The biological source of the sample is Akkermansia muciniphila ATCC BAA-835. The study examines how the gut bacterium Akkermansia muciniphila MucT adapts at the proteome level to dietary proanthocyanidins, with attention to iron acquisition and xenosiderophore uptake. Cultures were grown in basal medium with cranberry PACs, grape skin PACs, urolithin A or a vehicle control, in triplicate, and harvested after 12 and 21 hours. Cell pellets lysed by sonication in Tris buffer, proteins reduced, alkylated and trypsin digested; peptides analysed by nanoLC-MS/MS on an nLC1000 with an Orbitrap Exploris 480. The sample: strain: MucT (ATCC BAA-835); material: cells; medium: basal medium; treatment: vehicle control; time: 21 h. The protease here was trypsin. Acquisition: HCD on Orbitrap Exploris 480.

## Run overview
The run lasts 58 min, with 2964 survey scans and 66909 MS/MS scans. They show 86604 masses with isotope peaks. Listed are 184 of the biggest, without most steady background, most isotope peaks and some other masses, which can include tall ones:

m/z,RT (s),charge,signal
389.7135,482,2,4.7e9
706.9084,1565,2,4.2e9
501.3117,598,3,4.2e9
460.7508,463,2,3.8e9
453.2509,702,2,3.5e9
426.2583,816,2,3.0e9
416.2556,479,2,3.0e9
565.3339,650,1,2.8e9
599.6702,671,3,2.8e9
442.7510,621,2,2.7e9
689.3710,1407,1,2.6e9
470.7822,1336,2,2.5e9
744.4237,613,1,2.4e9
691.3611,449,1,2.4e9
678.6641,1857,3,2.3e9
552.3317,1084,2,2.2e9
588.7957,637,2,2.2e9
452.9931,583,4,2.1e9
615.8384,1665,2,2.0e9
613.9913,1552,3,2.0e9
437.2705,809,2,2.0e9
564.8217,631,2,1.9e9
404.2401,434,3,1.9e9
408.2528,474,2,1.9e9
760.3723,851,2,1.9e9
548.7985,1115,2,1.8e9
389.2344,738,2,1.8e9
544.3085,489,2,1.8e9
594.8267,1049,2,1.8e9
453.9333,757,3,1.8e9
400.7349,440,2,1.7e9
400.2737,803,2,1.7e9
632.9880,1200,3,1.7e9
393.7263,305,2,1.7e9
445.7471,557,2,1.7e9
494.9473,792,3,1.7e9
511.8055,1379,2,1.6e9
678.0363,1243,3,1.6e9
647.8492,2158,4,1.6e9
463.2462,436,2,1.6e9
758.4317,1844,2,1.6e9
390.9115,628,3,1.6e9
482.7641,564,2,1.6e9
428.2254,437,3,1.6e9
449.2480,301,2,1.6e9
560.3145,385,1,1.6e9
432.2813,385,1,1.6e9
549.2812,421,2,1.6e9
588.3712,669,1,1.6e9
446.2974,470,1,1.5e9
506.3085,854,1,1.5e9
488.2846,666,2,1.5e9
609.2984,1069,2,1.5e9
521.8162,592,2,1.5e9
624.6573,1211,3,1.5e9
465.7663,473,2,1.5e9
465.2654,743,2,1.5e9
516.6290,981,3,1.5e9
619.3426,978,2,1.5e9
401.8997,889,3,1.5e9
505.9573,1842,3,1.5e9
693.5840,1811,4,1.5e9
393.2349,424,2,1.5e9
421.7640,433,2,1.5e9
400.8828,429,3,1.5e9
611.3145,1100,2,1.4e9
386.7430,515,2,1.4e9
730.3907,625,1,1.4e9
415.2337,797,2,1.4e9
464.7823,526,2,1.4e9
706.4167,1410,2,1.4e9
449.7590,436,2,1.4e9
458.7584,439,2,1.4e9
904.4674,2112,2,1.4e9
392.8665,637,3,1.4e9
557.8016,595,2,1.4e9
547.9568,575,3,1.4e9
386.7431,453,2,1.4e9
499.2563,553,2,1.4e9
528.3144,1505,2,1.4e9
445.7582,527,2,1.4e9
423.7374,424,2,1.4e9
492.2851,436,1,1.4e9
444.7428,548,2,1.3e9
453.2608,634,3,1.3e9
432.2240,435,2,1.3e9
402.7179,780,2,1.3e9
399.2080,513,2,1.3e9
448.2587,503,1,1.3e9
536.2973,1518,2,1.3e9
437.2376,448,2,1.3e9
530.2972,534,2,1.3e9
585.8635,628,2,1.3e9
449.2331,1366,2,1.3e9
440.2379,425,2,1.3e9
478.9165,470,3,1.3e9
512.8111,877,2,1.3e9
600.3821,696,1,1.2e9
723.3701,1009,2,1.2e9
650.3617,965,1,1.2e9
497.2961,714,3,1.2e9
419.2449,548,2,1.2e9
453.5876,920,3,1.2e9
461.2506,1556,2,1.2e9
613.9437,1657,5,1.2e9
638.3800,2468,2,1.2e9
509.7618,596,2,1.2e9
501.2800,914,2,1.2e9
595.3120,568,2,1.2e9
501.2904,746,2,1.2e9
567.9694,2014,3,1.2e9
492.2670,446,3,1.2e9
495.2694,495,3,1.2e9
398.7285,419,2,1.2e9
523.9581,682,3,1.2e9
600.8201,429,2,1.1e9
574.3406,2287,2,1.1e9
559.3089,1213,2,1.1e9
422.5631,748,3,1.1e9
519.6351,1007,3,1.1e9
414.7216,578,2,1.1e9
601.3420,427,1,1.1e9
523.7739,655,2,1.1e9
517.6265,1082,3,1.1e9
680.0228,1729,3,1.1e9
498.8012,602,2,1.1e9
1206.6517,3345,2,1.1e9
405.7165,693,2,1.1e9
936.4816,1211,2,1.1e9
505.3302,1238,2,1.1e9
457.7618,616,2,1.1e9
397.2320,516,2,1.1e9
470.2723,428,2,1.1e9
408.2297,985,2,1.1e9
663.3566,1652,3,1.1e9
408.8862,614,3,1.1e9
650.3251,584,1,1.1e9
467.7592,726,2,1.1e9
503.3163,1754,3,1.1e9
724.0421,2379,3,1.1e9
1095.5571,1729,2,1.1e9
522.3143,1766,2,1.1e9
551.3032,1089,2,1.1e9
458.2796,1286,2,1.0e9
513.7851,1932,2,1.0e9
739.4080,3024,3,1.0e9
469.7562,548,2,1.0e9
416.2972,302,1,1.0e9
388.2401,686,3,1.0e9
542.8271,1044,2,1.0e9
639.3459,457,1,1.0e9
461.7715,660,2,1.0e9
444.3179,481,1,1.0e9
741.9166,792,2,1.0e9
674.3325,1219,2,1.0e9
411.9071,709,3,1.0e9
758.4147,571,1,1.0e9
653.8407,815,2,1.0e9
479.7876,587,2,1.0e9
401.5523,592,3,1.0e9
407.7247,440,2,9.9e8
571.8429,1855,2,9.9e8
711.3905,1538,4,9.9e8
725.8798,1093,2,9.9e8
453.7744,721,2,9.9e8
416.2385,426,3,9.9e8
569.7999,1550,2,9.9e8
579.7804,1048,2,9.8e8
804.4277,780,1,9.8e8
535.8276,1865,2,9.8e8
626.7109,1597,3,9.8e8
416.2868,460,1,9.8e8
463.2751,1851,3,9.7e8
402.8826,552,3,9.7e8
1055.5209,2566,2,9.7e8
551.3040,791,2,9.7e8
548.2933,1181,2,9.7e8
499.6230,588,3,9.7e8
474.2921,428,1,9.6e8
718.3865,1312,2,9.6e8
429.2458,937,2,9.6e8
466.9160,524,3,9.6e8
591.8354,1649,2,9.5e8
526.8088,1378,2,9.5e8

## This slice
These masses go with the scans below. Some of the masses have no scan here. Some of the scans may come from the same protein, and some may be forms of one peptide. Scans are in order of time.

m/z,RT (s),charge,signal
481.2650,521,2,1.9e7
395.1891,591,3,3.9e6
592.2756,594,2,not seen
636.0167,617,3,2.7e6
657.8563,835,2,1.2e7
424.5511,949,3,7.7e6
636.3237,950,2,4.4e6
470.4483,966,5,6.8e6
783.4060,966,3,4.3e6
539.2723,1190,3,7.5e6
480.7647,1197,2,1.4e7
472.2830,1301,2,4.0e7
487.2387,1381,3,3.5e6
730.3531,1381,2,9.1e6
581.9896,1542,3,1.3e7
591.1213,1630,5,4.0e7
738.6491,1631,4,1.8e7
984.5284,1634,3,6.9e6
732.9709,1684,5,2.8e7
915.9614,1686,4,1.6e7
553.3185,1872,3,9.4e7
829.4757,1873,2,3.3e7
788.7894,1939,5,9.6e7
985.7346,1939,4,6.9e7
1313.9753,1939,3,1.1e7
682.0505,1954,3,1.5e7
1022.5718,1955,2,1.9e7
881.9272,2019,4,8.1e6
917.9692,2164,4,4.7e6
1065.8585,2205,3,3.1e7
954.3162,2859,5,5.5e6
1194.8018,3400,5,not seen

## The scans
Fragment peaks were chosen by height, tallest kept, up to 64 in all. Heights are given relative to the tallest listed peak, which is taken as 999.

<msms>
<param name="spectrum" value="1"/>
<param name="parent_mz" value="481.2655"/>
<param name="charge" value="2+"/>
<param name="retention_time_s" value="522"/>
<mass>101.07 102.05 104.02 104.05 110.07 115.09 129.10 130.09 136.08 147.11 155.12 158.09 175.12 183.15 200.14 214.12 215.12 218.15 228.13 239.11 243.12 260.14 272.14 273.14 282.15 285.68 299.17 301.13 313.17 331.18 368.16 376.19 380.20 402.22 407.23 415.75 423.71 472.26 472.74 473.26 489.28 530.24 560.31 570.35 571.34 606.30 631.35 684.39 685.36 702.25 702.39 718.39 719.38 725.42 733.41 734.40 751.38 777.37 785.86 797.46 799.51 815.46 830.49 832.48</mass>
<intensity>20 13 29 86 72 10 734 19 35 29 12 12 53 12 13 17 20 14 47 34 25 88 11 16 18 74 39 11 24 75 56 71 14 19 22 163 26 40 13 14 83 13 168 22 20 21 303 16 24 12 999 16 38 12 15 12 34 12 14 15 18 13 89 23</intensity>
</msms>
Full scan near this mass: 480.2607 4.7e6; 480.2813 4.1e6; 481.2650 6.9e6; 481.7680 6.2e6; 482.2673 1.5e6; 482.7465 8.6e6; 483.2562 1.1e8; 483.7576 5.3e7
Explained peaks: 702.39 -> y7, 631.35 -> y6, 560.31 -> y5, 415.75 -> y8^2, 830.49 -> y8, 260.14 -> b2, 104.05 -> imm M, 489.28 -> y4, 331.18 -> b3, 376.19 -> y3, 175.12 -> y1, 472.26 -> precursor-H2O^2, 243.12 -> b2-NH3, 313.17 -> b3-H2O, 685.36 -> y7-NH3, 407.23 -> y8-NH3^2, 402.22 -> b4, 214.12 -> internal-AAA, 473.26 -> b5, 200.14 -> internal-KA, 158.09 -> y1-NH3, 272.14 -> y2-NH3
Rank 1: MKAAALSNR
Match probability: 99%
Source protein: Sulfatase (Amuc_0451, B2UNH7)

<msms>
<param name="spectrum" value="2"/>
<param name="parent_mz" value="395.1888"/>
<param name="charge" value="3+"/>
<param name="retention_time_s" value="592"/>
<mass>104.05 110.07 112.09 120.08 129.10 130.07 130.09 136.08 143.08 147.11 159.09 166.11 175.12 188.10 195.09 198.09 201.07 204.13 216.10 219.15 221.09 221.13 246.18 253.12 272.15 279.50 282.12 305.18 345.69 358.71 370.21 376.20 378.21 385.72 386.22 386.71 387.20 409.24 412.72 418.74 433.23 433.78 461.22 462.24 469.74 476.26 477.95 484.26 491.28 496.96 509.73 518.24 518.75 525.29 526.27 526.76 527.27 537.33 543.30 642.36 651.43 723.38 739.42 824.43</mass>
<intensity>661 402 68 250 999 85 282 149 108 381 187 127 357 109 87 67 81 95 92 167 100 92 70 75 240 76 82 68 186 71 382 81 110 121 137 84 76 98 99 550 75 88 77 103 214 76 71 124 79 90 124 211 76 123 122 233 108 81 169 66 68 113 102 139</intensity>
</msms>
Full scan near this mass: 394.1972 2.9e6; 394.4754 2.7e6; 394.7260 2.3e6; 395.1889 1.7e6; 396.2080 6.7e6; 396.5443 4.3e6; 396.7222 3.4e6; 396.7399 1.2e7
Explained peaks: 129.10 -> y1-H2O, 104.05 -> imm M, 147.11 -> y1, 130.09 -> y1-NH3, 120.08 -> imm F, 526.76 -> y9^2, 469.74 -> y8^2, 518.24 -> y9-NH3^2, 824.43 -> y7, 723.38 -> y6, 462.24 -> internal-RFTG, 412.72 -> y7^2, 204.13 -> y2, 461.22 -> y8-NH3^2, 305.18 -> y3, 112.09 -> imm R-NH3
Rank 1: MNNTDRFTGK
Match probability: 99%
Source protein: Methyltransferase type 11 (Amuc_0618, B2UPH8)

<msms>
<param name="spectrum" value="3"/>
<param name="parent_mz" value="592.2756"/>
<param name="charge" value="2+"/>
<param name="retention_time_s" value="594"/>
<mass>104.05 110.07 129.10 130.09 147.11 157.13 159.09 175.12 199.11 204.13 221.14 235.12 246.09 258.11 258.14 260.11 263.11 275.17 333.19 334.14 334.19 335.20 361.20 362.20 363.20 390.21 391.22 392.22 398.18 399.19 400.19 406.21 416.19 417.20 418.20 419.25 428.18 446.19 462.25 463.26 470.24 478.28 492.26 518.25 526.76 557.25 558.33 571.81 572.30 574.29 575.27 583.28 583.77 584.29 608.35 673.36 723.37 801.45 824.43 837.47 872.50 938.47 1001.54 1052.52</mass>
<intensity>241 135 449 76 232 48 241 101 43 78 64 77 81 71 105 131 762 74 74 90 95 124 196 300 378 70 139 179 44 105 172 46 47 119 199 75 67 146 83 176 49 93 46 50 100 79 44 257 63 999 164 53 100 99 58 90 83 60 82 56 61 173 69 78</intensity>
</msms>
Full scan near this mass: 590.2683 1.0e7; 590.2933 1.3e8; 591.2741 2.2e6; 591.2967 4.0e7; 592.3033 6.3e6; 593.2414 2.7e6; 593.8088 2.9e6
The same neutral mass as scan 2, in a different charge state and at about the same time. The peaks in common include scan 2's y1, y2, y6, y7 and y9^2.
Explained peaks: 129.10 -> y1-H2O, 104.05 -> imm M, 147.11 -> y1, 938.47 -> y8, 583.77 -> precursor-NH3^2, 526.76 -> y9^2, 723.37 -> y6, 824.43 -> y7, 246.09 -> b2, 1052.52 -> y9, 204.13 -> y2, 130.09 -> y1-NH3, 608.35 -> y5, 583.28 -> precursor-H2O^2, 518.25 -> y9-NH3^2
Rank 1: MNNTDRFTGK
Match probability: 90%
Source protein: Methyltransferase type 11 (Amuc_0618, B2UPH8)

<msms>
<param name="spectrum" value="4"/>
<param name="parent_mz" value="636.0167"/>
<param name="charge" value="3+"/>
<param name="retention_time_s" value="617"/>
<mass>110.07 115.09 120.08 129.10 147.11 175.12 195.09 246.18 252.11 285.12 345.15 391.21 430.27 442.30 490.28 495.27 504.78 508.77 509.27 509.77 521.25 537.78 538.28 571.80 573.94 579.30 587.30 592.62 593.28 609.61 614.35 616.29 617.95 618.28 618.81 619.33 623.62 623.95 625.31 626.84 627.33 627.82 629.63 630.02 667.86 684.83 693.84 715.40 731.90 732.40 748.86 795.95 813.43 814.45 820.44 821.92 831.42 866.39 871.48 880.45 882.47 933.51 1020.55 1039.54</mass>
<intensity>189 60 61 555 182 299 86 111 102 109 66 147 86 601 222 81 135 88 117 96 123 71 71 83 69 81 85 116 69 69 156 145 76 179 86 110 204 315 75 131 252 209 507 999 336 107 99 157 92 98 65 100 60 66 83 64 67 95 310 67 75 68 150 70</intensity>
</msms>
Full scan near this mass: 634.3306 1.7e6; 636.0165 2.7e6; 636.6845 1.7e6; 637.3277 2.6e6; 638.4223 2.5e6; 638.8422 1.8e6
Explained peaks: 630.02 -> precursor-NH3^3, 129.10 -> y1-H2O, 667.86 -> y14^2, 871.48 -> y9, 110.07 -> imm H, 147.11 -> y1, 715.40 -> y7, 614.35 -> y6, 504.78 -> y10^2, 521.25 -> internal-PASAHG, 509.27 -> b9-NH3^2, 246.18 -> y2, 619.33 -> y13^2, 795.95 -> y16^2, 732.40 -> y15^2 iso1, 731.90 -> y15^2, 508.77 -> b9-H2O^2, 430.27 -> y4, 587.30 -> b11-NH3^2, 538.28 -> b10-NH3^2 iso1, 537.78 -> b10-NH3^2, 814.45 -> y8, 821.92 -> b16-NH3^2
Rank 1: QWKKPASAHGVTPSPSVK via the M+1 peak
Match probability: 95%
Source protein: Sulfatase (Amuc_0451, B2UNH7)

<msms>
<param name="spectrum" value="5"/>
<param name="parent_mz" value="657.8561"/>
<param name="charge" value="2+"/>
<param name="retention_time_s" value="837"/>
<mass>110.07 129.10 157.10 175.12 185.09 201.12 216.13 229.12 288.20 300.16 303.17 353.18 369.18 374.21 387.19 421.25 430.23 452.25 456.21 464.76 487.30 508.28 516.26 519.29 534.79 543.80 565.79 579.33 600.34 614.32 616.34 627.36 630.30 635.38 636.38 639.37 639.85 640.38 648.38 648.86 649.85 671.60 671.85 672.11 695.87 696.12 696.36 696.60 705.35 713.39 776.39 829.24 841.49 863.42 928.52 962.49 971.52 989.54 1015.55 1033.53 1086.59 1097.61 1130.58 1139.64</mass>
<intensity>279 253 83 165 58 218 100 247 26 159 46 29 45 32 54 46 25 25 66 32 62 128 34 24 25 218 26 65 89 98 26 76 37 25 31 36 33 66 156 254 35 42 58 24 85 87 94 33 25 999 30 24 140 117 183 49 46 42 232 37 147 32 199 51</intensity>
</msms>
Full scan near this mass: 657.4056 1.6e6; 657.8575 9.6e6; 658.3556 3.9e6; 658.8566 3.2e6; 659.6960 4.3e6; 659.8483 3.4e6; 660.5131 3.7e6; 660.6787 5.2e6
Explained peaks: 713.39 -> y6, 229.12 -> b2, 1015.55 -> y9, 201.12 -> a2, 543.80 -> y10^2, 928.52 -> y8, 175.12 -> y1, 300.16 -> b3, 1086.59 -> y10, 841.49 -> y7, 508.28 -> y9^2, 216.13 -> internal-SK, 696.36 -> y6-NH3, 600.34 -> y11^2, 456.21 -> b5-H2O, 487.30 -> y4, 387.19 -> b4, 421.25 -> y7^2, 303.17 -> internal-SSK, 369.18 -> b4-H2O, 464.76 -> y8^2, 374.21 -> y3, 616.34 -> y5, 534.79 -> y10-H2O^2
Rank 1: DLASSKPELQAR
Match probability: 99%
Source protein: Sulfatase (Amuc_0451, B2UNH7)

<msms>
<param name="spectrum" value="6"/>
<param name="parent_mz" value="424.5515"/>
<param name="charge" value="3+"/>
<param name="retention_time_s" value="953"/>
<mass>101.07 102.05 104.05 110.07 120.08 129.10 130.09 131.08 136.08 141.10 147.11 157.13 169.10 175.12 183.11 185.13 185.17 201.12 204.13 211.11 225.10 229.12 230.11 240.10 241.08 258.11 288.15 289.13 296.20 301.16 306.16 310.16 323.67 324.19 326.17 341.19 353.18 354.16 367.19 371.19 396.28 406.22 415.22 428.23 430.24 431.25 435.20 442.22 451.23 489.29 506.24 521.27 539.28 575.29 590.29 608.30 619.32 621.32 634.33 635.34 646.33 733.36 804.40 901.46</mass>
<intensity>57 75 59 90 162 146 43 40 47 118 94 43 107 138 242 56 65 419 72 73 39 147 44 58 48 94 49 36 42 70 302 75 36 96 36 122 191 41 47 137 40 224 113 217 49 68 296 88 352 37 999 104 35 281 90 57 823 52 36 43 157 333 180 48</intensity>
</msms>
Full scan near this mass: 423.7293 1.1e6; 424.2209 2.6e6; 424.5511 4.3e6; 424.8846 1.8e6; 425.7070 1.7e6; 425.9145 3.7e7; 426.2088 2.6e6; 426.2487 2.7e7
Explained peaks: 451.23 -> y9^2, 733.36 -> y7, 575.29 -> y5, 428.23 -> y4, 353.18 -> b3-H2O, 804.40 -> y8, 120.08 -> imm F, 646.33 -> y6, 129.10 -> y1-H2O, 371.19 -> b3, 341.19 -> y3, 521.27 -> b5-H2O, 147.11 -> y1, 258.11 -> b2, 110.07 -> imm H, 442.22 -> y9-H2O^2, 102.05 -> imm E, 204.13 -> y2, 301.16 -> y9^3, 240.10 -> b2-H2O, 101.07 -> a1, 608.30 -> b6-H2O, 288.15 -> y5^2, 241.08 -> b2-NH3, 901.46 -> y9, 367.19 -> y7^2, 230.11 -> a2, 130.09 -> y1-NH3, 323.67 -> y6^2, 539.28 -> b5
Rank 1: QEIPASAFSHGK
Match probability: 99%
Source protein: Sulfatase (Amuc_0451, B2UNH7)

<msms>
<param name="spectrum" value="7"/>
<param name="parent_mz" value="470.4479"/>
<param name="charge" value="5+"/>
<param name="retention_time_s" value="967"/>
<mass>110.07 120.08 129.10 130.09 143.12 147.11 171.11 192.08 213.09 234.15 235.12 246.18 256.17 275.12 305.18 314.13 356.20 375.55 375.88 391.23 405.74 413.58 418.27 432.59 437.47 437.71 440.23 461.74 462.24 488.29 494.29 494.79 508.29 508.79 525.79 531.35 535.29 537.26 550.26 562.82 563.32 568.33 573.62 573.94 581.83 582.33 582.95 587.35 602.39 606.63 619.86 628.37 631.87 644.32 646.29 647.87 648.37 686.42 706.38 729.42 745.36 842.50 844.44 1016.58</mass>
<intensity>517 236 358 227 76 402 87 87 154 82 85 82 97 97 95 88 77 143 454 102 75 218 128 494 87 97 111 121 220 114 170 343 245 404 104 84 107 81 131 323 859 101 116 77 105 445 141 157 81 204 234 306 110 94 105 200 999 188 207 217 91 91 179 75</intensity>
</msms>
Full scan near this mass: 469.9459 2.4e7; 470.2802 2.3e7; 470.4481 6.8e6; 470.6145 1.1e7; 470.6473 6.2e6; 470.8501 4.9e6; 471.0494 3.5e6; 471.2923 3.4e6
Explained peaks: 110.07 -> imm H, 147.11 -> y1, 129.10 -> y1-H2O, 130.09 -> y1-NH3, 606.63 -> b17^3, 582.95 -> b16^3, 418.27 -> y4, 535.29 -> y16^3, 646.29 -> b5, 275.12 -> b2, 305.18 -> y3, 644.32 -> b18^3, 745.36 -> b6, 531.35 -> y5, 234.15 -> y2, 537.26 -> b15^3, 602.39 -> y6, 405.74 -> y8^2
Rank 1: HHLEEVHGGKEGLDAHALLASK
Match probability: 99%
Source protein: Fucosyltransferase C-terminal domain-containing protein (Amuc_0760, B2UQ61)
Looks chimeric with: VGVVVGVANK/2 at m/z 471.29, with 256.17 -> b3, 488.29 -> y5, 587.35 -> y6, 686.42 -> y7

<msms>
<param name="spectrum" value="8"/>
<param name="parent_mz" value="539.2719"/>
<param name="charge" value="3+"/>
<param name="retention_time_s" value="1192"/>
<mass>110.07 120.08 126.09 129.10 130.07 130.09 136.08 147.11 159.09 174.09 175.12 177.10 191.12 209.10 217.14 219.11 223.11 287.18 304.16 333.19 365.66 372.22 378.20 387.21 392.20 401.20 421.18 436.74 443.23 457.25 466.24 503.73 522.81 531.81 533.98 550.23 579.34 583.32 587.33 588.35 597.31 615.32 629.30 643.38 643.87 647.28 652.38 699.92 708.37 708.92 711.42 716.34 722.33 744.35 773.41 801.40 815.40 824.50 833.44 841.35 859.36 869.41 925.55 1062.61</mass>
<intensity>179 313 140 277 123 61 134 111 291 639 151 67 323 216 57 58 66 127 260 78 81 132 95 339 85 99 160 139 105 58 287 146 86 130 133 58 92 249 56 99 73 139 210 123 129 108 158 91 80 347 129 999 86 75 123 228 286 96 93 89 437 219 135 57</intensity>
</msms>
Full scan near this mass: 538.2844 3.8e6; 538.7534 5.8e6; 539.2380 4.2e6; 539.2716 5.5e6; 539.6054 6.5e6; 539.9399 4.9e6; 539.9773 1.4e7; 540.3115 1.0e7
Explained peaks: 716.34 -> y5, 387.21 -> internal-TWV, 159.09 -> imm W, 466.24 -> y3, 815.40 -> y6, 801.40 -> b7, 629.30 -> y4, 175.12 -> y1, 615.32 -> b6, 136.08 -> imm Y, 773.41 -> a7, 401.20 -> b7^2, 392.20 -> b7-H2O^2, 597.31 -> b6-H2O, 457.25 -> b4
Rank 1: RKGDGTWVSYYQR
Match probability: 99%
Source protein: Fucosyltransferase C-terminal domain-containing protein (Amuc_0760, B2UQ61)

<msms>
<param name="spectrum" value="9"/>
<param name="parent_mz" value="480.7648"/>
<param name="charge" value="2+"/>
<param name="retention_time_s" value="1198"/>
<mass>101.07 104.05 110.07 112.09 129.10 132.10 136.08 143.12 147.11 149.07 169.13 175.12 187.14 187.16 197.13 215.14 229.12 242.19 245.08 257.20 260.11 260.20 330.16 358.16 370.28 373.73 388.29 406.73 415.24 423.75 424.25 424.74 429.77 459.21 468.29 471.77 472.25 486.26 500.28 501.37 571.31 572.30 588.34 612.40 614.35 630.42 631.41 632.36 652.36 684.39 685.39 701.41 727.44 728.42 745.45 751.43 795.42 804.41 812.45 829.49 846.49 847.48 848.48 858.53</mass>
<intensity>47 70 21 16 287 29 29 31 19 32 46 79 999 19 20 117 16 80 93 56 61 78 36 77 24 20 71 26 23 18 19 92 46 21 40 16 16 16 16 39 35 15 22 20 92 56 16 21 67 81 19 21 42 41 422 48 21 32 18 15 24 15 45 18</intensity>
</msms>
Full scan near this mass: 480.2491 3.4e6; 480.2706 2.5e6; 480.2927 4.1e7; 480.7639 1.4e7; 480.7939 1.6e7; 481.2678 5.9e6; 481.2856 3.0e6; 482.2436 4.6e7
Explained peaks: 684.39 -> y5-NH3, 175.12 -> y1, 104.05 -> imm M, 260.11 -> b2, 101.07 -> imm Q, 571.31 -> y4-NH3, 406.73 -> y6-NH3^2, 415.24 -> y6^2, 588.34 -> y4, 812.45 -> y6-NH3, 500.28 -> y3-NH3, 112.09 -> imm R-NH3, 472.25 -> precursor-NH3^2
Rank 1: MQLAWRR
Match probability: 90%
Source protein: Fucosyltransferase C-terminal domain-containing protein (Amuc_0760, B2UQ61)

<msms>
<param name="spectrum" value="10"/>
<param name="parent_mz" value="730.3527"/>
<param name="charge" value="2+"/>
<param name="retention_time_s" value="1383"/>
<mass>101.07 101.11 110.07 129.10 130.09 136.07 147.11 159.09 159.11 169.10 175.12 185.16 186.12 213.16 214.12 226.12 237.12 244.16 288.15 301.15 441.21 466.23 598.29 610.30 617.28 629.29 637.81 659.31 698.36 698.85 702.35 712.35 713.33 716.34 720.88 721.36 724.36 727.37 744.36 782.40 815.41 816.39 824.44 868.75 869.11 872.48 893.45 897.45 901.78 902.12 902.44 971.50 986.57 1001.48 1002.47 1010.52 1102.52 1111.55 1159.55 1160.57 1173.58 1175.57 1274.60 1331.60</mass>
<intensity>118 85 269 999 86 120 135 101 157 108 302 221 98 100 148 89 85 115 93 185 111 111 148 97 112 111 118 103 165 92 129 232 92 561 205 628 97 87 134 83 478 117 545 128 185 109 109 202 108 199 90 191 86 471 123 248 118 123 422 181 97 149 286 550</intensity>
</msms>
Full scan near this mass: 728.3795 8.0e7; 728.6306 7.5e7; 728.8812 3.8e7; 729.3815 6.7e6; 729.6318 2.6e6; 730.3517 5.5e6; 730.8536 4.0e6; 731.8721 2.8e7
Against scan 8, the neutral mass is about 156.10 Da lighter. The peaks in common include that scan's y1, y3, y4, y5 and y6. Moved by the same mass: that scan's b4 to 301.15 (b3 here).
Explained peaks: 721.36 -> precursor-H2O^2, 716.34 -> y5, 1331.60 -> y11, 815.41 -> y6, 1001.48 -> y7, 1159.55 -> y9, 175.12 -> y1, 1274.60 -> y10, 301.15 -> b3, 744.36 -> b7, 136.07 -> imm Y, 1102.52 -> y8, 101.07 -> imm Q, 629.29 -> y4, 441.21 -> b5-H2O, 466.23 -> y3, 169.10 -> b2-NH3, 159.09 -> imm W, 186.12 -> b2, 101.11 -> a1
Rank 1: KGDGTWVSYYQR
Match probability: 99%
Source protein: Fucosyltransferase C-terminal domain-containing protein (Amuc_0760, B2UQ61)

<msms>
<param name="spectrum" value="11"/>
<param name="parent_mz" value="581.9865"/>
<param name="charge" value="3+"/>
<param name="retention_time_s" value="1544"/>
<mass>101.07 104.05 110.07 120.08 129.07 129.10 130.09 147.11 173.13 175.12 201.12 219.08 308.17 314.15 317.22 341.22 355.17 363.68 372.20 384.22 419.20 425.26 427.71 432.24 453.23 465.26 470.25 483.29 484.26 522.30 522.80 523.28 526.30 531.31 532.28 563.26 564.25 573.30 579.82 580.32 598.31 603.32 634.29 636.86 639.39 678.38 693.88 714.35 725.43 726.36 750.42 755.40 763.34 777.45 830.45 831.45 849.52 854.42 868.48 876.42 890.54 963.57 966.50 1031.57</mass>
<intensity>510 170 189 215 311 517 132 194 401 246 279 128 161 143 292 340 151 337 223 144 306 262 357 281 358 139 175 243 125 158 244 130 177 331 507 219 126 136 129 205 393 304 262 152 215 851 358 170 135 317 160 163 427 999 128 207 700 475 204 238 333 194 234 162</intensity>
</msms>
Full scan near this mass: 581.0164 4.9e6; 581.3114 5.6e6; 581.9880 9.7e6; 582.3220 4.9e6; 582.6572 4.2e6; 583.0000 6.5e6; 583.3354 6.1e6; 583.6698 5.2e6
Explained peaks: 777.45 -> y7, 678.38 -> y6, 129.10 -> y1-H2O, 101.07 -> a2, 854.42 -> b8, 598.31 -> b6, 453.23 -> b5-NH3, 427.71 -> b8^2, 341.22 -> internal-QIV, 363.68 -> b7^2, 890.54 -> y8, 531.31 -> y5, 726.36 -> b7, 129.07 -> b2, 419.20 -> b8-NH3^2, 317.22 -> y3, 432.24 -> y4, 120.08 -> imm F, 147.11 -> y1, 470.25 -> b5, 355.17 -> b7-NH3^2, 130.09 -> y1-NH3, 484.26 -> b9^2
Rank 1: GAQRGQQQIVFVDGLK
Match probability: 99%
Source protein: Sulfatase (Amuc_0451, B2UNH7)

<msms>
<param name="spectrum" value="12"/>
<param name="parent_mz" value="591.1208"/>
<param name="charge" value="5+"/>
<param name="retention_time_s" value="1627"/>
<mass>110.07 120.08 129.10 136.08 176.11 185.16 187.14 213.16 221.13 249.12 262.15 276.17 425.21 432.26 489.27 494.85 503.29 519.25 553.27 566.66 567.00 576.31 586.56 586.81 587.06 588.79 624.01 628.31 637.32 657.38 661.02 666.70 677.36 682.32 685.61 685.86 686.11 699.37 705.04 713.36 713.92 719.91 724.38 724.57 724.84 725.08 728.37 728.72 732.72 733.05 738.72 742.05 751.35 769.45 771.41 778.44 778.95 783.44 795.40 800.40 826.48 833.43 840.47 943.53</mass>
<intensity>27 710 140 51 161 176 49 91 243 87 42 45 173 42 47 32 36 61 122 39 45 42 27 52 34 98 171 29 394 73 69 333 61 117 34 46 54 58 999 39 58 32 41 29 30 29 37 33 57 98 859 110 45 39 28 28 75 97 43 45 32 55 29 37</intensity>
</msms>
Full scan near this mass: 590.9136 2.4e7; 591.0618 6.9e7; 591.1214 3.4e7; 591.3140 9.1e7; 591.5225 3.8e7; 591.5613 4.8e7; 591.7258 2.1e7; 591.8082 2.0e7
Explained peaks: 120.08 -> imm F, 637.32 -> y12^2, 185.16 -> a2, 425.21 -> y12^3, 553.27 -> y10^2, 588.79 -> y11^2, 783.44 -> b14^2, 213.16 -> b2, 833.43 -> y23^3, 800.40 -> y7, 576.31 -> y5, 262.15 -> y2, 713.36 -> y6, 728.37 -> y21^3, 826.48 -> b7, 628.31 -> y12-H2O^2, 110.07 -> imm H
Rank 1: LVLKWEGPGLSKQEIPASAFSHGKESR
Match probability: 90%
Source protein: Sulfatase (Amuc_0451, B2UNH7)

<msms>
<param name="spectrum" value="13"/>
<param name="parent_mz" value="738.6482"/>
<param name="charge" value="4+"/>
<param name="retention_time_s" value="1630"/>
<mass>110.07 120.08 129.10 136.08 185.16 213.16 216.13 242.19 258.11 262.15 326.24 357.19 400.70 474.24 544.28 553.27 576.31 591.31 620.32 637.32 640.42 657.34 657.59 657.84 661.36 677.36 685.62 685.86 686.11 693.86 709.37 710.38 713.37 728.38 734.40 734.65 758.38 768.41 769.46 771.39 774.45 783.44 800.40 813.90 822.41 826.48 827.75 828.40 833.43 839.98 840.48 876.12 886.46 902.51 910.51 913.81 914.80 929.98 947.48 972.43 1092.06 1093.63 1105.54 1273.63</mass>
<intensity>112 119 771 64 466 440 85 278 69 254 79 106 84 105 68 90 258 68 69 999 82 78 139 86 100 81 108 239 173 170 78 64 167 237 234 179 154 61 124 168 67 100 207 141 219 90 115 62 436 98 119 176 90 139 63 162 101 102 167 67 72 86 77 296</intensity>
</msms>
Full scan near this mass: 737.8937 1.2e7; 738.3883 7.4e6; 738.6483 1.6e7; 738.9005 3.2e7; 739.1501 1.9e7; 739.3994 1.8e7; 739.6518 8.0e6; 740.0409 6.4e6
The same neutral mass as scan 12, at another charge and at about the same time. Shared peaks include that scan's y2, y5, y6, y7, y10^2, y12^2, y21^3 and y23^3.
Explained peaks: 637.32 -> y12^2, 185.16 -> a2, 213.16 -> b2, 833.43 -> y23^3, 1273.63 -> y12, 242.19 -> internal-LK, 576.31 -> y5, 262.15 -> y2, 728.38 -> y21^3, 734.40 -> precursor-NH3^4, 822.41 -> y15^2, 800.40 -> y7, 734.65 -> precursor-NH3^4 iso1, 876.12 -> y24^3, 693.86 -> y13^2, 771.39 -> y22^3, 713.37 -> y6, 947.48 -> y8, 913.81 -> y25^3, 758.38 -> y14^2, 813.90 -> y15-NH3^2, 657.59 -> y24^4 iso1, 769.46 -> b6, 120.08 -> imm F, 840.48 -> b15^2 iso1, 110.07 -> imm H, 357.19 -> y6^2, 474.24 -> y8^2, 929.98 -> y17^2, 783.44 -> b14^2, 839.98 -> b15^2, 826.48 -> b7, 553.27 -> y10^2, 886.46 -> y16^2, 657.84 -> y24^4 iso2, 1093.63 -> b10, 216.13 -> internal-SK, 400.70 -> y7^2, 640.42 -> b5, 326.24 -> b3, 657.34 -> y24^4, 709.37 -> y20^3, 1105.54 -> y10, 1092.06 -> y21^2, 620.32 -> y17^3, 258.11 -> internal-QE, 591.31 -> y16^3
Rank 1: LVLKWEGPGLSKQEIPASAFSHGKESR
Match probability: 99%
Source protein: Sulfatase (Amuc_0451, B2UNH7)

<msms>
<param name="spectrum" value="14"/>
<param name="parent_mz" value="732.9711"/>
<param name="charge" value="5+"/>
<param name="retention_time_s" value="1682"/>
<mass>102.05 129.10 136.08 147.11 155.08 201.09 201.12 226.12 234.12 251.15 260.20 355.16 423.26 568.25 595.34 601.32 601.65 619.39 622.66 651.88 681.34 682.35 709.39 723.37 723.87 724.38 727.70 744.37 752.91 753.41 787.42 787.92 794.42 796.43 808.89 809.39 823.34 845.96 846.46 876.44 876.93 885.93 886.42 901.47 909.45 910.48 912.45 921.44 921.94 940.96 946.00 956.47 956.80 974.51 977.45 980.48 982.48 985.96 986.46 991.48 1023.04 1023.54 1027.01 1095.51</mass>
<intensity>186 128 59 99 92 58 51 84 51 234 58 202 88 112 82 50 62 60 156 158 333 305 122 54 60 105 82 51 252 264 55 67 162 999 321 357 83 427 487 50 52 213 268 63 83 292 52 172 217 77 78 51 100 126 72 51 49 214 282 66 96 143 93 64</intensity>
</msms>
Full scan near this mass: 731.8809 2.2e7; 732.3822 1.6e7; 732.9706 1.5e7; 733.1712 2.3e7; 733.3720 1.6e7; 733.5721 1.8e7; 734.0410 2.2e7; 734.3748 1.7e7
Explained peaks: 796.43 -> y14^2, 846.46 -> y15^2 iso1, 845.96 -> y15^2, 809.39 -> b14^2 iso1, 681.34 -> b6, 808.89 -> b14^2, 682.35 -> y19^3, 910.48 -> y16^2, 986.46 -> b18^2 iso1, 886.42 -> b16^2 iso1, 753.41 -> y13^2 iso1, 752.91 -> y13^2, 251.15 -> b2, 921.94 -> b17^2 iso1, 985.96 -> b18^2, 885.93 -> b16^2, 355.16 -> internal-EPGA, 102.05 -> imm E, 921.44 -> b17^2, 794.42 -> b7, 651.88 -> y11^2, 1023.54 -> y19^2 iso1, 129.10 -> y1-H2O, 974.51 -> y18^2, 709.39 -> y12^2, 568.25 -> b5, 956.80 -> y26^3 iso1, 147.11 -> y1, 1023.04 -> y19^2, 155.08 -> internal-PG, 423.26 -> y3, 226.12 -> internal-PGA, 909.45 -> b8, 595.34 -> y10^2, 946.00 -> y17^2, 977.45 -> b18-NH3^2, 787.92 -> y14-NH3^2, 1095.51 -> b10, 901.47 -> y16-H2O^2, 619.39 -> y5, 136.08 -> imm Y, 201.09 -> internal-AE, 260.20 -> y2, 787.42 -> y14-H2O^2, 876.93 -> b16-H2O^2, 744.37 -> b13^2, 980.48 -> b9, 956.47 -> y26^3
Rank 1: LHGMELIDADKTYEPGAEVSSDLGDRKNPVYLK
Match probability: 99%
Source protein: Sulfatase (Amuc_0451, B2UNH7)

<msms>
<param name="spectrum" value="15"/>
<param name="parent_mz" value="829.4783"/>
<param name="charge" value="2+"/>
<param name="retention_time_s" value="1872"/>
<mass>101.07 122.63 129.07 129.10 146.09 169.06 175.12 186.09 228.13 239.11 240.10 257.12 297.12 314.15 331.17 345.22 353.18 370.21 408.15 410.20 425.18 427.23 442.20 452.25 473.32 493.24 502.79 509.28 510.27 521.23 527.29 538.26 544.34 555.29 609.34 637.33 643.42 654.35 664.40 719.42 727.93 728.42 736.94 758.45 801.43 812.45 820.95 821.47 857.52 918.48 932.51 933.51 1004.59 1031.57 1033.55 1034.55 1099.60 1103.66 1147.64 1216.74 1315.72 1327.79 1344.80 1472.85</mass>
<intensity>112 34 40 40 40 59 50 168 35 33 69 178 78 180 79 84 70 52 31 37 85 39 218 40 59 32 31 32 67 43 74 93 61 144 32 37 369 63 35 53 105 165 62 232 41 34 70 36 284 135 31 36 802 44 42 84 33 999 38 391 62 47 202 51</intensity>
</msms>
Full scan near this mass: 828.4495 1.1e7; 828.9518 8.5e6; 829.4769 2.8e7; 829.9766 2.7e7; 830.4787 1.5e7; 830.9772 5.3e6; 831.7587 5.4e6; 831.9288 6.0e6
Explained peaks: 1103.66 -> y10, 1004.59 -> y9, 1216.74 -> y11, 643.42 -> y6, 857.52 -> y8, 758.45 -> y7, 442.20 -> b4, 1344.80 -> y12, 314.15 -> b3, 257.12 -> internal-QQ, 186.09 -> b2, 728.42 -> y13-NH3^2, 555.29 -> b5, 101.07 -> imm Q, 727.93 -> y13-H2O^2, 538.26 -> b5-NH3, 425.18 -> b4-NH3, 345.22 -> y3, 297.12 -> b3-NH3, 527.29 -> a5, 654.35 -> b6, 736.94 -> y13^2, 169.06 -> b2-NH3, 473.32 -> y4, 370.21 -> internal-QQI, 1472.85 -> y13, 175.12 -> y1, 801.43 -> b7, 637.33 -> b6-NH3, 502.79 -> y9^2
Rank 1: GQQQIVFVDGLKGLR
Match probability: 90%
Source protein: Sulfatase (Amuc_0451, B2UNH7)

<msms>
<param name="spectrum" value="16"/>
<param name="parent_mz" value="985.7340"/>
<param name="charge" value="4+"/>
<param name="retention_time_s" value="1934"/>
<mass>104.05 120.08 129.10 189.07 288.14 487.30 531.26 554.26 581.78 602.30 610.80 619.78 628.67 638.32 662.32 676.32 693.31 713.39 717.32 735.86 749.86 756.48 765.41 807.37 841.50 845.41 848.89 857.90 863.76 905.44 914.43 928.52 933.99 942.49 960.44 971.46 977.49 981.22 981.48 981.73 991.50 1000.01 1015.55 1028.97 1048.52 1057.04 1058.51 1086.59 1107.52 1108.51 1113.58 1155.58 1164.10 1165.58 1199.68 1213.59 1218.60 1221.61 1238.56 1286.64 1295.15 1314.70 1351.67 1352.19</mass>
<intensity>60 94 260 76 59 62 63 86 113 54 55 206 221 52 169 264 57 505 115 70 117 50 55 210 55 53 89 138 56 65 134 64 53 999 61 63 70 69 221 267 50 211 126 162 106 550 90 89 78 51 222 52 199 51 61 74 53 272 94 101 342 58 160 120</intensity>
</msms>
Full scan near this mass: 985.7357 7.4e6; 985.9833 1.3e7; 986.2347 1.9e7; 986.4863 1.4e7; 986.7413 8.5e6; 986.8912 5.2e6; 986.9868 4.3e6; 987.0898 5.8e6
Relative to scan 5, the neutral mass is about 2625.21 Da heavier. Recurring here: scan 5's y4, y6, y8, y9 and y10.
Explained peaks: 942.49 -> y17^2, 1057.04 -> y19^2, 713.39 -> y6, 1295.15 -> y23^2, 1221.61 -> y22^2, 981.73 -> precursor-NH3^4 iso1, 676.32 -> b12^2, 1113.58 -> y20^2, 981.48 -> precursor-NH3^4, 628.67 -> y17^3, 1000.01 -> y18^2, 807.37 -> b14^2, 619.78 -> b11^2, 1164.10 -> y21^2, 1028.97 -> b18^2, 1351.67 -> y24^2, 857.90 -> b15^2, 914.43 -> b16^2, 1015.55 -> y9, 749.86 -> b13^2, 717.32 -> b7, 1048.52 -> y19-NH3^2, 1286.64 -> y23-NH3^2, 1238.56 -> b11, 120.08 -> imm F, 848.89 -> b15-H2O^2, 1086.59 -> y10, 554.26 -> b10^2, 1107.52 -> b10, 189.07 -> b2, 981.22 -> precursor-H2O^4, 905.44 -> b16-H2O^2, 928.52 -> y8, 531.26 -> b5, 971.46 -> b17^2, 487.30 -> y4, 960.44 -> b9, 1199.68 -> y11, 104.05 -> imm M, 288.14 -> b3, 1314.70 -> y12, 863.76 -> y23^3, 765.41 -> y14^2, 602.30 -> b6, 845.41 -> b8, 933.99 -> y17-NH3^2, 1155.58 -> y21-NH3^2, 991.50 -> y18-NH3^2
Rank 1: MGVKDADKDFMIFDTLNDPQESKDLASSKPELQAR
Match probability: 99%
Source protein: Sulfatase (Amuc_0451, B2UNH7)

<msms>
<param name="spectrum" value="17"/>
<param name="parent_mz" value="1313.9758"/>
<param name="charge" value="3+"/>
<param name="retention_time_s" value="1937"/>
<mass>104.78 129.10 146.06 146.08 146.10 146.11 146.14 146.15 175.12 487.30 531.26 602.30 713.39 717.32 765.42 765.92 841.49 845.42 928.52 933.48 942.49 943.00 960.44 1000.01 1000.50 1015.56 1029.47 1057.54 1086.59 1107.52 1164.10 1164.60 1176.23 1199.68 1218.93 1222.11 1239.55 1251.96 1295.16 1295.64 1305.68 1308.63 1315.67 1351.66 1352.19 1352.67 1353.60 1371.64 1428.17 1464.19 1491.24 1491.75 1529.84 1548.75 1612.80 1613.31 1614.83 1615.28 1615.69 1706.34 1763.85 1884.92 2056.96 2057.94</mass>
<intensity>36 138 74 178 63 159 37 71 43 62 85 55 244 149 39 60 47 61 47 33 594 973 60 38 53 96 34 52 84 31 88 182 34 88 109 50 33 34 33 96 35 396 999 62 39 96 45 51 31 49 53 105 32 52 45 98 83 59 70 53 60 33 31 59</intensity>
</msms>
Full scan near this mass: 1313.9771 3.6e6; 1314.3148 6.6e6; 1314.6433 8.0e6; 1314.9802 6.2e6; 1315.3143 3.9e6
The same neutral mass as scan 16, in a different charge state and at about the same time. Recurring here: that scan's y9, y10, y11, y14^2, y17^2, y18^2, y21^2 and y23^2.
Explained peaks: 943.00 -> y17^2 iso1, 942.49 -> y17^2, 713.39 -> y6, 1164.60 -> y21^2 iso1, 717.32 -> b7, 1015.56 -> y9, 1199.68 -> y11, 1164.10 -> y21^2, 531.26 -> b5, 1086.59 -> y10, 487.30 -> y4, 845.42 -> b8, 765.92 -> y14^2 iso1, 960.44 -> b9, 602.30 -> b6, 1000.50 -> y18^2 iso1, 841.49 -> y7, 928.52 -> y8, 175.12 -> y1, 765.42 -> y14^2, 1000.01 -> y18^2, 1295.16 -> y23^2, 933.48 -> y17-H2O^2, 1529.84 -> y14, 2056.96 -> b18, 1107.52 -> b10
Rank 1: MGVKDADKDFMIFDTLNDPQESKDLASSKPELQAR
Match probability: 99%
Source protein: Sulfatase (Amuc_0451, B2UNH7)

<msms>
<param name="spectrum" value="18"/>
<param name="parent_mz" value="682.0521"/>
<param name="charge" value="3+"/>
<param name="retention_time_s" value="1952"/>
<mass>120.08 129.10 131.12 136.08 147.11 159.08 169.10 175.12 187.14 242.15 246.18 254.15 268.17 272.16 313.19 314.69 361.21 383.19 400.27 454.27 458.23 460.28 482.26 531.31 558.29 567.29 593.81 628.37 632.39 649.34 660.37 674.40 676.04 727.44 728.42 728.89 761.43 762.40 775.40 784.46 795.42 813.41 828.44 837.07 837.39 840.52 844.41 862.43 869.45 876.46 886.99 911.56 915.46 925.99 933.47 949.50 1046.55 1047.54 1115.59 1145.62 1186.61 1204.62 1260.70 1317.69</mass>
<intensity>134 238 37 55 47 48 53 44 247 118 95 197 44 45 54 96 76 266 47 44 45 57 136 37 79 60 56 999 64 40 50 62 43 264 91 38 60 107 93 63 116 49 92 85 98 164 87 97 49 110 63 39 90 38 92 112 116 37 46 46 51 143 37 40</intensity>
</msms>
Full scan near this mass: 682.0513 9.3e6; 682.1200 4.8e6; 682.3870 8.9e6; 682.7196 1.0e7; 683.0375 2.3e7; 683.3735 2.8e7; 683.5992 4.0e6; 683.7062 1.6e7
Explained peaks: 628.37 -> y6, 383.19 -> internal-PAVD, 727.44 -> y7, 129.10 -> y1-H2O, 254.15 -> b3-H2O, 840.52 -> y8, 1204.62 -> b12, 482.26 -> internal-PAVDV, 120.08 -> imm F, 1046.55 -> b10, 949.50 -> b19^2, 314.69 -> y6^2, 246.18 -> y2, 558.29 -> b11-H2O^2, 361.21 -> y3, 886.99 -> y17^2, 784.46 -> b8, 567.29 -> b11^2, 460.28 -> y4, 593.81 -> b12-H2O^2, 313.19 -> internal-PSK, 169.10 -> internal-PA, 1186.61 -> b12-H2O, 660.37 -> internal-PSKTVF, 159.08 -> b2, 147.11 -> y1, 1115.59 -> b11-H2O, 272.16 -> b3, 268.17 -> internal-VPA, 676.04 -> precursor-H2O^3, 1317.69 -> b13, 911.56 -> y9, 1260.70 -> y12, 531.31 -> y5
Rank 1: ASLPSKTVFDSALVPAVDVK
Match probability: 99%
Source protein: Sulfatase (Amuc_0451, B2UNH7)

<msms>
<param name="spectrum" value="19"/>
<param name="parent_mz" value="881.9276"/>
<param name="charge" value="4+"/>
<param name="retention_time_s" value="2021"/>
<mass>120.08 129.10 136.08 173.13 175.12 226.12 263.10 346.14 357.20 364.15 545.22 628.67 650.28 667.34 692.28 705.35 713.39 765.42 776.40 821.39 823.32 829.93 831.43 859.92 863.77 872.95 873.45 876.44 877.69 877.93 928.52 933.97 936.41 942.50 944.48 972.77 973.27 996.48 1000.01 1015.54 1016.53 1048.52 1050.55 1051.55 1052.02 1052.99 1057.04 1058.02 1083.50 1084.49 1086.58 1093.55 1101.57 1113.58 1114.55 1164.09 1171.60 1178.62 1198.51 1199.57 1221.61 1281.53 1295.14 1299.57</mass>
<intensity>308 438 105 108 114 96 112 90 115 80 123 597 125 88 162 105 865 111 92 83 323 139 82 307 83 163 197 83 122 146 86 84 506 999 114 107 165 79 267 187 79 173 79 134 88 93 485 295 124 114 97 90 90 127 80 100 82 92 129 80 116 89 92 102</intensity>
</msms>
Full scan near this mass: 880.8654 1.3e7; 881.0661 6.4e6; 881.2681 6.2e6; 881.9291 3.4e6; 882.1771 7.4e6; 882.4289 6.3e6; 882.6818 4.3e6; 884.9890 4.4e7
Relative to scan 17, this peptide measures about 415.22 Da lighter. Shared peaks include scan 17's y8, y9, y10, y14^2, y17^2, y18^2, y21^2 and y23^2. Shifted by that mass: scan 17's b9 to 545.22 (b5 here), b10 to 692.28 (b6 here).
Explained peaks: 942.50 -> y17^2, 713.39 -> y6, 628.67 -> y17^3, 936.41 -> b8, 1057.04 -> y19^2, 823.32 -> b7, 120.08 -> imm F, 1000.01 -> y18^2, 1015.54 -> y9, 1048.52 -> y19-NH3^2, 692.28 -> b6, 829.93 -> y15^2, 1198.51 -> b10, 1113.58 -> y20^2, 650.28 -> b11^2, 1083.50 -> b9, 545.22 -> b5, 1221.61 -> y22^2, 357.20 -> y6^2, 175.12 -> y1, 263.10 -> internal-DF, 765.42 -> y14^2, 1299.57 -> b11, 1164.09 -> y21^2, 1086.58 -> y10, 226.12 -> internal-PQ, 776.40 -> y21^3, 1295.14 -> y23^2, 346.14 -> internal-FDT-H2O, 1281.53 -> b11-H2O, 928.52 -> y8, 933.97 -> y17-NH3^2, 863.77 -> y23^3, 364.15 -> internal-FDT
Rank 1: DADKDFMIFDTLNDPQESKDLASSKPELQAR
Match probability: 99%
Source protein: Sulfatase (Amuc_0451, B2UNH7)

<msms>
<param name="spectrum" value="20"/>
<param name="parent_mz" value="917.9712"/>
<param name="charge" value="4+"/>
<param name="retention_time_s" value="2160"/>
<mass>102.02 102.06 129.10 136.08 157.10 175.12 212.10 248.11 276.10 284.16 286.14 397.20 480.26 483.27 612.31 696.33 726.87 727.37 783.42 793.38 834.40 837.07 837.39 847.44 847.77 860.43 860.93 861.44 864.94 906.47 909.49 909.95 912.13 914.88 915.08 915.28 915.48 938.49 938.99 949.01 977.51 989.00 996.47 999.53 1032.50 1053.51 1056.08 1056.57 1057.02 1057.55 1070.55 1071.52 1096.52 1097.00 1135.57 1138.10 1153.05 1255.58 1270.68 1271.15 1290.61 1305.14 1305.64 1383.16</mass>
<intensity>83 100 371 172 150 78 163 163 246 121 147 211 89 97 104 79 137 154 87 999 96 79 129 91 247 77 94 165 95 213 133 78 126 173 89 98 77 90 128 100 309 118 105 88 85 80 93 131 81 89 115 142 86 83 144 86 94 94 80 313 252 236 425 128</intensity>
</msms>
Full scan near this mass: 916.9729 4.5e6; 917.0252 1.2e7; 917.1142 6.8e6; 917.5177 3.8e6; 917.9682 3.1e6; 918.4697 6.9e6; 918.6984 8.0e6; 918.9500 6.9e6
Explained peaks: 1305.64 -> y23^2 iso1, 129.10 -> a2, 1305.14 -> y23^2, 136.08 -> imm Y, 727.37 -> y13^2 iso1, 157.10 -> b2, 286.14 -> b3, 726.87 -> y13^2, 938.99 -> y16^2 iso1, 989.00 -> y17^2, 1070.55 -> y18^2, 102.06 -> imm E, 864.94 -> y15^2, 938.49 -> y16^2, 783.42 -> y14^2, 175.12 -> y1
Rank 1: GVELTGYVKIPEDGAYTFYLTTDENKGSKAFVR
Match probability: 90%
Source protein: Sulfatase (Amuc_0451, B2UNH7)

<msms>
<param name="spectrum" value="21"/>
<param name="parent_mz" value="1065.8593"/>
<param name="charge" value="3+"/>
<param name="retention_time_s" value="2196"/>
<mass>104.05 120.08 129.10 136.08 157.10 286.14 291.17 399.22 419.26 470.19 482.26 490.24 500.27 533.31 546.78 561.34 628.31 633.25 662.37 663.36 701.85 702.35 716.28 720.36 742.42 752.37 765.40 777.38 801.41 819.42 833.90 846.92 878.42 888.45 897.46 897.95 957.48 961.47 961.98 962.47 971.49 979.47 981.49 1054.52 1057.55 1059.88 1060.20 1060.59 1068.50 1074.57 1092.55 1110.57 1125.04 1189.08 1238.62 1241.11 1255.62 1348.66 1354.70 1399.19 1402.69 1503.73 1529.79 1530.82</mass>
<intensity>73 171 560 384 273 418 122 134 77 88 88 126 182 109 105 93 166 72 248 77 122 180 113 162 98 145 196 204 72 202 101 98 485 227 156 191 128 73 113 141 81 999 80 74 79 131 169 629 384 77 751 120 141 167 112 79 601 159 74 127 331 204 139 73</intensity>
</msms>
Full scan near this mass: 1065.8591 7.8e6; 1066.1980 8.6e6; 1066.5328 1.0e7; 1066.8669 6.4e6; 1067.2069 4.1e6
Relative to scan 20, this peptide measures about 473.30 Da lighter. The peaks in common include that scan's b2 and b3. Moved by the same mass, divided by the ion's charge: that scan's y14^2 to 546.78 (y10^2 here), y16^2 to 701.85 (y12^2 here), y17^2 to 752.37 (y13^2 here), y18^2 to 833.90 (y14^2 here), y23^2 to 1068.50 (y19^2 here).
Explained peaks: 979.47 -> y9, 1092.55 -> y10, 1060.59 -> b10, 1255.62 -> y11, 129.10 -> a2, 878.42 -> y8, 286.14 -> b3, 1068.50 -> y19^2, 136.08 -> imm Y, 1402.69 -> y12, 157.10 -> b2, 888.45 -> b17-H2O^2, 777.38 -> y7, 1503.73 -> y13, 819.42 -> b8, 765.40 -> b15^2, 500.27 -> b5, 702.35 -> b7-H2O, 120.08 -> imm F, 1060.20 -> precursor-NH3^3, 1189.08 -> y21^2, 628.31 -> y11^2, 720.36 -> b7, 1348.66 -> y24^2, 897.46 -> b17^2, 752.37 -> y13^2, 962.47 -> b18-NH3^2, 1125.04 -> y20^2, 1529.79 -> b15, 399.22 -> b4, 1399.19 -> y25^2, 490.24 -> y9^2, 701.85 -> y12^2, 291.17 -> y3, 961.98 -> b18-H2O^2, 1238.62 -> y22^2, 533.31 -> y5, 546.78 -> y10^2, 833.90 -> y14^2, 846.92 -> b16^2, 470.19 -> internal-PEDGA, 482.26 -> b5-H2O, 419.26 -> y4, 961.47 -> y9-H2O, 633.25 -> internal-PEDGAY, 801.41 -> b8-H2O
Rank 1: GVELTGYVKIPEDGAYTFYLTTDENKGSK
Match probability: 99%
Source protein: Sulfatase (Amuc_0451, B2UNH7)

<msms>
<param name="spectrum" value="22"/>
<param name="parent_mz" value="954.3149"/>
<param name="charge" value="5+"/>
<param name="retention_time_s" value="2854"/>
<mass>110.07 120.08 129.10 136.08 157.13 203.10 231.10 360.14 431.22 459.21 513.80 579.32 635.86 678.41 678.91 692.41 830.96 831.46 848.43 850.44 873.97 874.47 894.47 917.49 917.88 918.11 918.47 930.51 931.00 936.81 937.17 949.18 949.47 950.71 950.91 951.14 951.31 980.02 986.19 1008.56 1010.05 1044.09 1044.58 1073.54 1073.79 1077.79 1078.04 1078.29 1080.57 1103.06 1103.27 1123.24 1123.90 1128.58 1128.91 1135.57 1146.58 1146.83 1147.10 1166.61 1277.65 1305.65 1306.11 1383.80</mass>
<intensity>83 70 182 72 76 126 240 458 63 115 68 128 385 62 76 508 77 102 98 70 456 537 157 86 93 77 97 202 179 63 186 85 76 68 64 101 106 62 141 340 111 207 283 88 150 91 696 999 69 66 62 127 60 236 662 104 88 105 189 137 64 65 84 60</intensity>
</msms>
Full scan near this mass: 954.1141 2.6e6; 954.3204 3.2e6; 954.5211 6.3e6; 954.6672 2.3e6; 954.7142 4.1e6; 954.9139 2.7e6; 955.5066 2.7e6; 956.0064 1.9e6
Explained peaks: 1146.58 -> y18^2, 110.07 -> imm H, 136.08 -> imm Y, 120.08 -> imm F, 950.71 -> precursor-H2O^5, 950.91 -> precursor-NH3^5
Rank 1: RMVWVDVARVIACILIIANHMAFYSAELYRWIWAEFLAAR
Match probability: 35%
Lower-ranked matches: FFVILIILVQSAAHGFSQTEFTIGLFDGGRSRVVPVTVYQPEK via the M+1 peak (5%)
The evidence is split between these peptides.
Source protein: Acyltransferase 3 domain-containing protein (CXU22_09720, A0A2N8HAP1), if the peptide is right

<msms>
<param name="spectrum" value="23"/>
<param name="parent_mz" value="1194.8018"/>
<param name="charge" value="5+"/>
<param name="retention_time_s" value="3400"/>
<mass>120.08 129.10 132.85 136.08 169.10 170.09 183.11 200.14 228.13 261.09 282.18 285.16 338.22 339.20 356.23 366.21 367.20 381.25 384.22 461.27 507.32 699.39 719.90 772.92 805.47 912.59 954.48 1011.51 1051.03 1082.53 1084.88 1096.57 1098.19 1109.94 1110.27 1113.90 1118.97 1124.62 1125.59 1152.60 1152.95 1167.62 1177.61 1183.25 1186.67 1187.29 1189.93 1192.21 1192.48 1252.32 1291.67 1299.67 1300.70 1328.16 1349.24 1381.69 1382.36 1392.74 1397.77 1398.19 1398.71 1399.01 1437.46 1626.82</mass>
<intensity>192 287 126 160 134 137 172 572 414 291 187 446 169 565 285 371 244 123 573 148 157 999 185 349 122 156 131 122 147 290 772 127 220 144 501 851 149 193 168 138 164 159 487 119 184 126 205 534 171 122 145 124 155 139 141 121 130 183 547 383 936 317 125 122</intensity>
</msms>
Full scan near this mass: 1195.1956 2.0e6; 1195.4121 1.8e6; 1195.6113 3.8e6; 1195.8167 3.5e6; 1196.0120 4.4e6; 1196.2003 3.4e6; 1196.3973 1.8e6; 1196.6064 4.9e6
Explained peaks: no assignments
Rank 1: no reliable match

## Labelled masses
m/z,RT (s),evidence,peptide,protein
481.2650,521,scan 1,MKAAALSNR,Sulfatase (B2UNH7)
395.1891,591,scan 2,MNNTDRFTGK,Methyltransferase type 11 (B2UPH8)
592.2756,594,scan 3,MNNTDRFTGK,Methyltransferase type 11 (B2UPH8)
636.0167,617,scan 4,QWKKPASAHGVTPSPSVK via the M+1 peak,Sulfatase (B2UNH7)
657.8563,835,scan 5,DLASSKPELQAR,Sulfatase (B2UNH7)
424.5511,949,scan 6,QEIPASAFSHGK,Sulfatase (B2UNH7)
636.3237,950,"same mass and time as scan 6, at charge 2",QEIPASAFSHGK,Sulfatase (B2UNH7)
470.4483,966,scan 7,HHLEEVHGGKEGLDAHALLASK,Fucosyltransferase C-terminal domain-containing protein (B2UQ61)
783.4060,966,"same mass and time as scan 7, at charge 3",HHLEEVHGGKEGLDAHALLASK,Fucosyltransferase C-terminal domain-containing protein (B2UQ61)
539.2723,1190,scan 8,RKGDGTWVSYYQR,Fucosyltransferase C-terminal domain-containing protein (B2UQ61)
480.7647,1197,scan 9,MQLAWRR,Fucosyltransferase C-terminal domain-containing protein (B2UQ61)
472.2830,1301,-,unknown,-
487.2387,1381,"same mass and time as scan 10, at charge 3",KGDGTWVSYYQR,Fucosyltransferase C-terminal domain-containing protein (B2UQ61)
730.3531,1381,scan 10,KGDGTWVSYYQR,Fucosyltransferase C-terminal domain-containing protein (B2UQ61)
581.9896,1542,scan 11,GAQRGQQQIVFVDGLK,Sulfatase (B2UNH7)
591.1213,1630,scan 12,LVLKWEGPGLSKQEIPASAFSHGKESR,Sulfatase (B2UNH7)
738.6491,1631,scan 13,LVLKWEGPGLSKQEIPASAFSHGKESR,Sulfatase (B2UNH7)
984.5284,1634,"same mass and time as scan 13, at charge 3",LVLKWEGPGLSKQEIPASAFSHGKESR,Sulfatase (B2UNH7)
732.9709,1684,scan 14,LHGMELIDADKTYEPGAEVSSDLGDRKNPVYLK,Sulfatase (B2UNH7)
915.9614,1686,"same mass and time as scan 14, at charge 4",LHGMELIDADKTYEPGAEVSSDLGDRKNPVYLK,Sulfatase (B2UNH7)
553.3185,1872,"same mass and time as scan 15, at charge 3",GQQQIVFVDGLKGLR,Sulfatase (B2UNH7)
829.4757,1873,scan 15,GQQQIVFVDGLKGLR,Sulfatase (B2UNH7)
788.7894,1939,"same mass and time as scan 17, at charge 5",MGVKDADKDFMIFDTLNDPQESKDLASSKPELQAR,Sulfatase (B2UNH7)
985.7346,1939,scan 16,MGVKDADKDFMIFDTLNDPQESKDLASSKPELQAR,Sulfatase (B2UNH7)
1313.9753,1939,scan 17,MGVKDADKDFMIFDTLNDPQESKDLASSKPELQAR,Sulfatase (B2UNH7)
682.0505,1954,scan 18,ASLPSKTVFDSALVPAVDVK,Sulfatase (B2UNH7)
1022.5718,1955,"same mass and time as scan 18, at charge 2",ASLPSKTVFDSALVPAVDVK,Sulfatase (B2UNH7)
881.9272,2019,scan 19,DADKDFMIFDTLNDPQESKDLASSKPELQAR,Sulfatase (B2UNH7)
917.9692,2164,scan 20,GVELTGYVKIPEDGAYTFYLTTDENKGSKAFVR,Sulfatase (B2UNH7)
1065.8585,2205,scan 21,GVELTGYVKIPEDGAYTFYLTTDENKGSK,Sulfatase (B2UNH7)
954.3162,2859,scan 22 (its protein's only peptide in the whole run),RMVWVDVARVIACILIIANHMAFYSAELYRWIWAEFLAAR (only a guess),"Acyltransferase 3 domain-containing protein (A0A2N8HAP1), if the peptide is right (rests on one peptide)"
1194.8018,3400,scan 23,unknown,-

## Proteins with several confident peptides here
- Scans 1, 4, 5, 6, 11, 12, 13, 14, 15, 16, 17, 18, 19, 20 and 21: 13 peptides of Sulfatase (Amuc_0451, B2UNH7). These scans cover residues 476-538, 540-559, 583-600, 608-673 and 693-719 of its 719 residues.
- Scans 7, 8, 9 and 10: 4 peptides of Fucosyltransferase C-terminal domain-containing protein (Amuc_0760, B2UQ61). These scans cover residues 104-125, 299-311 and 319-325 of its 332 residues.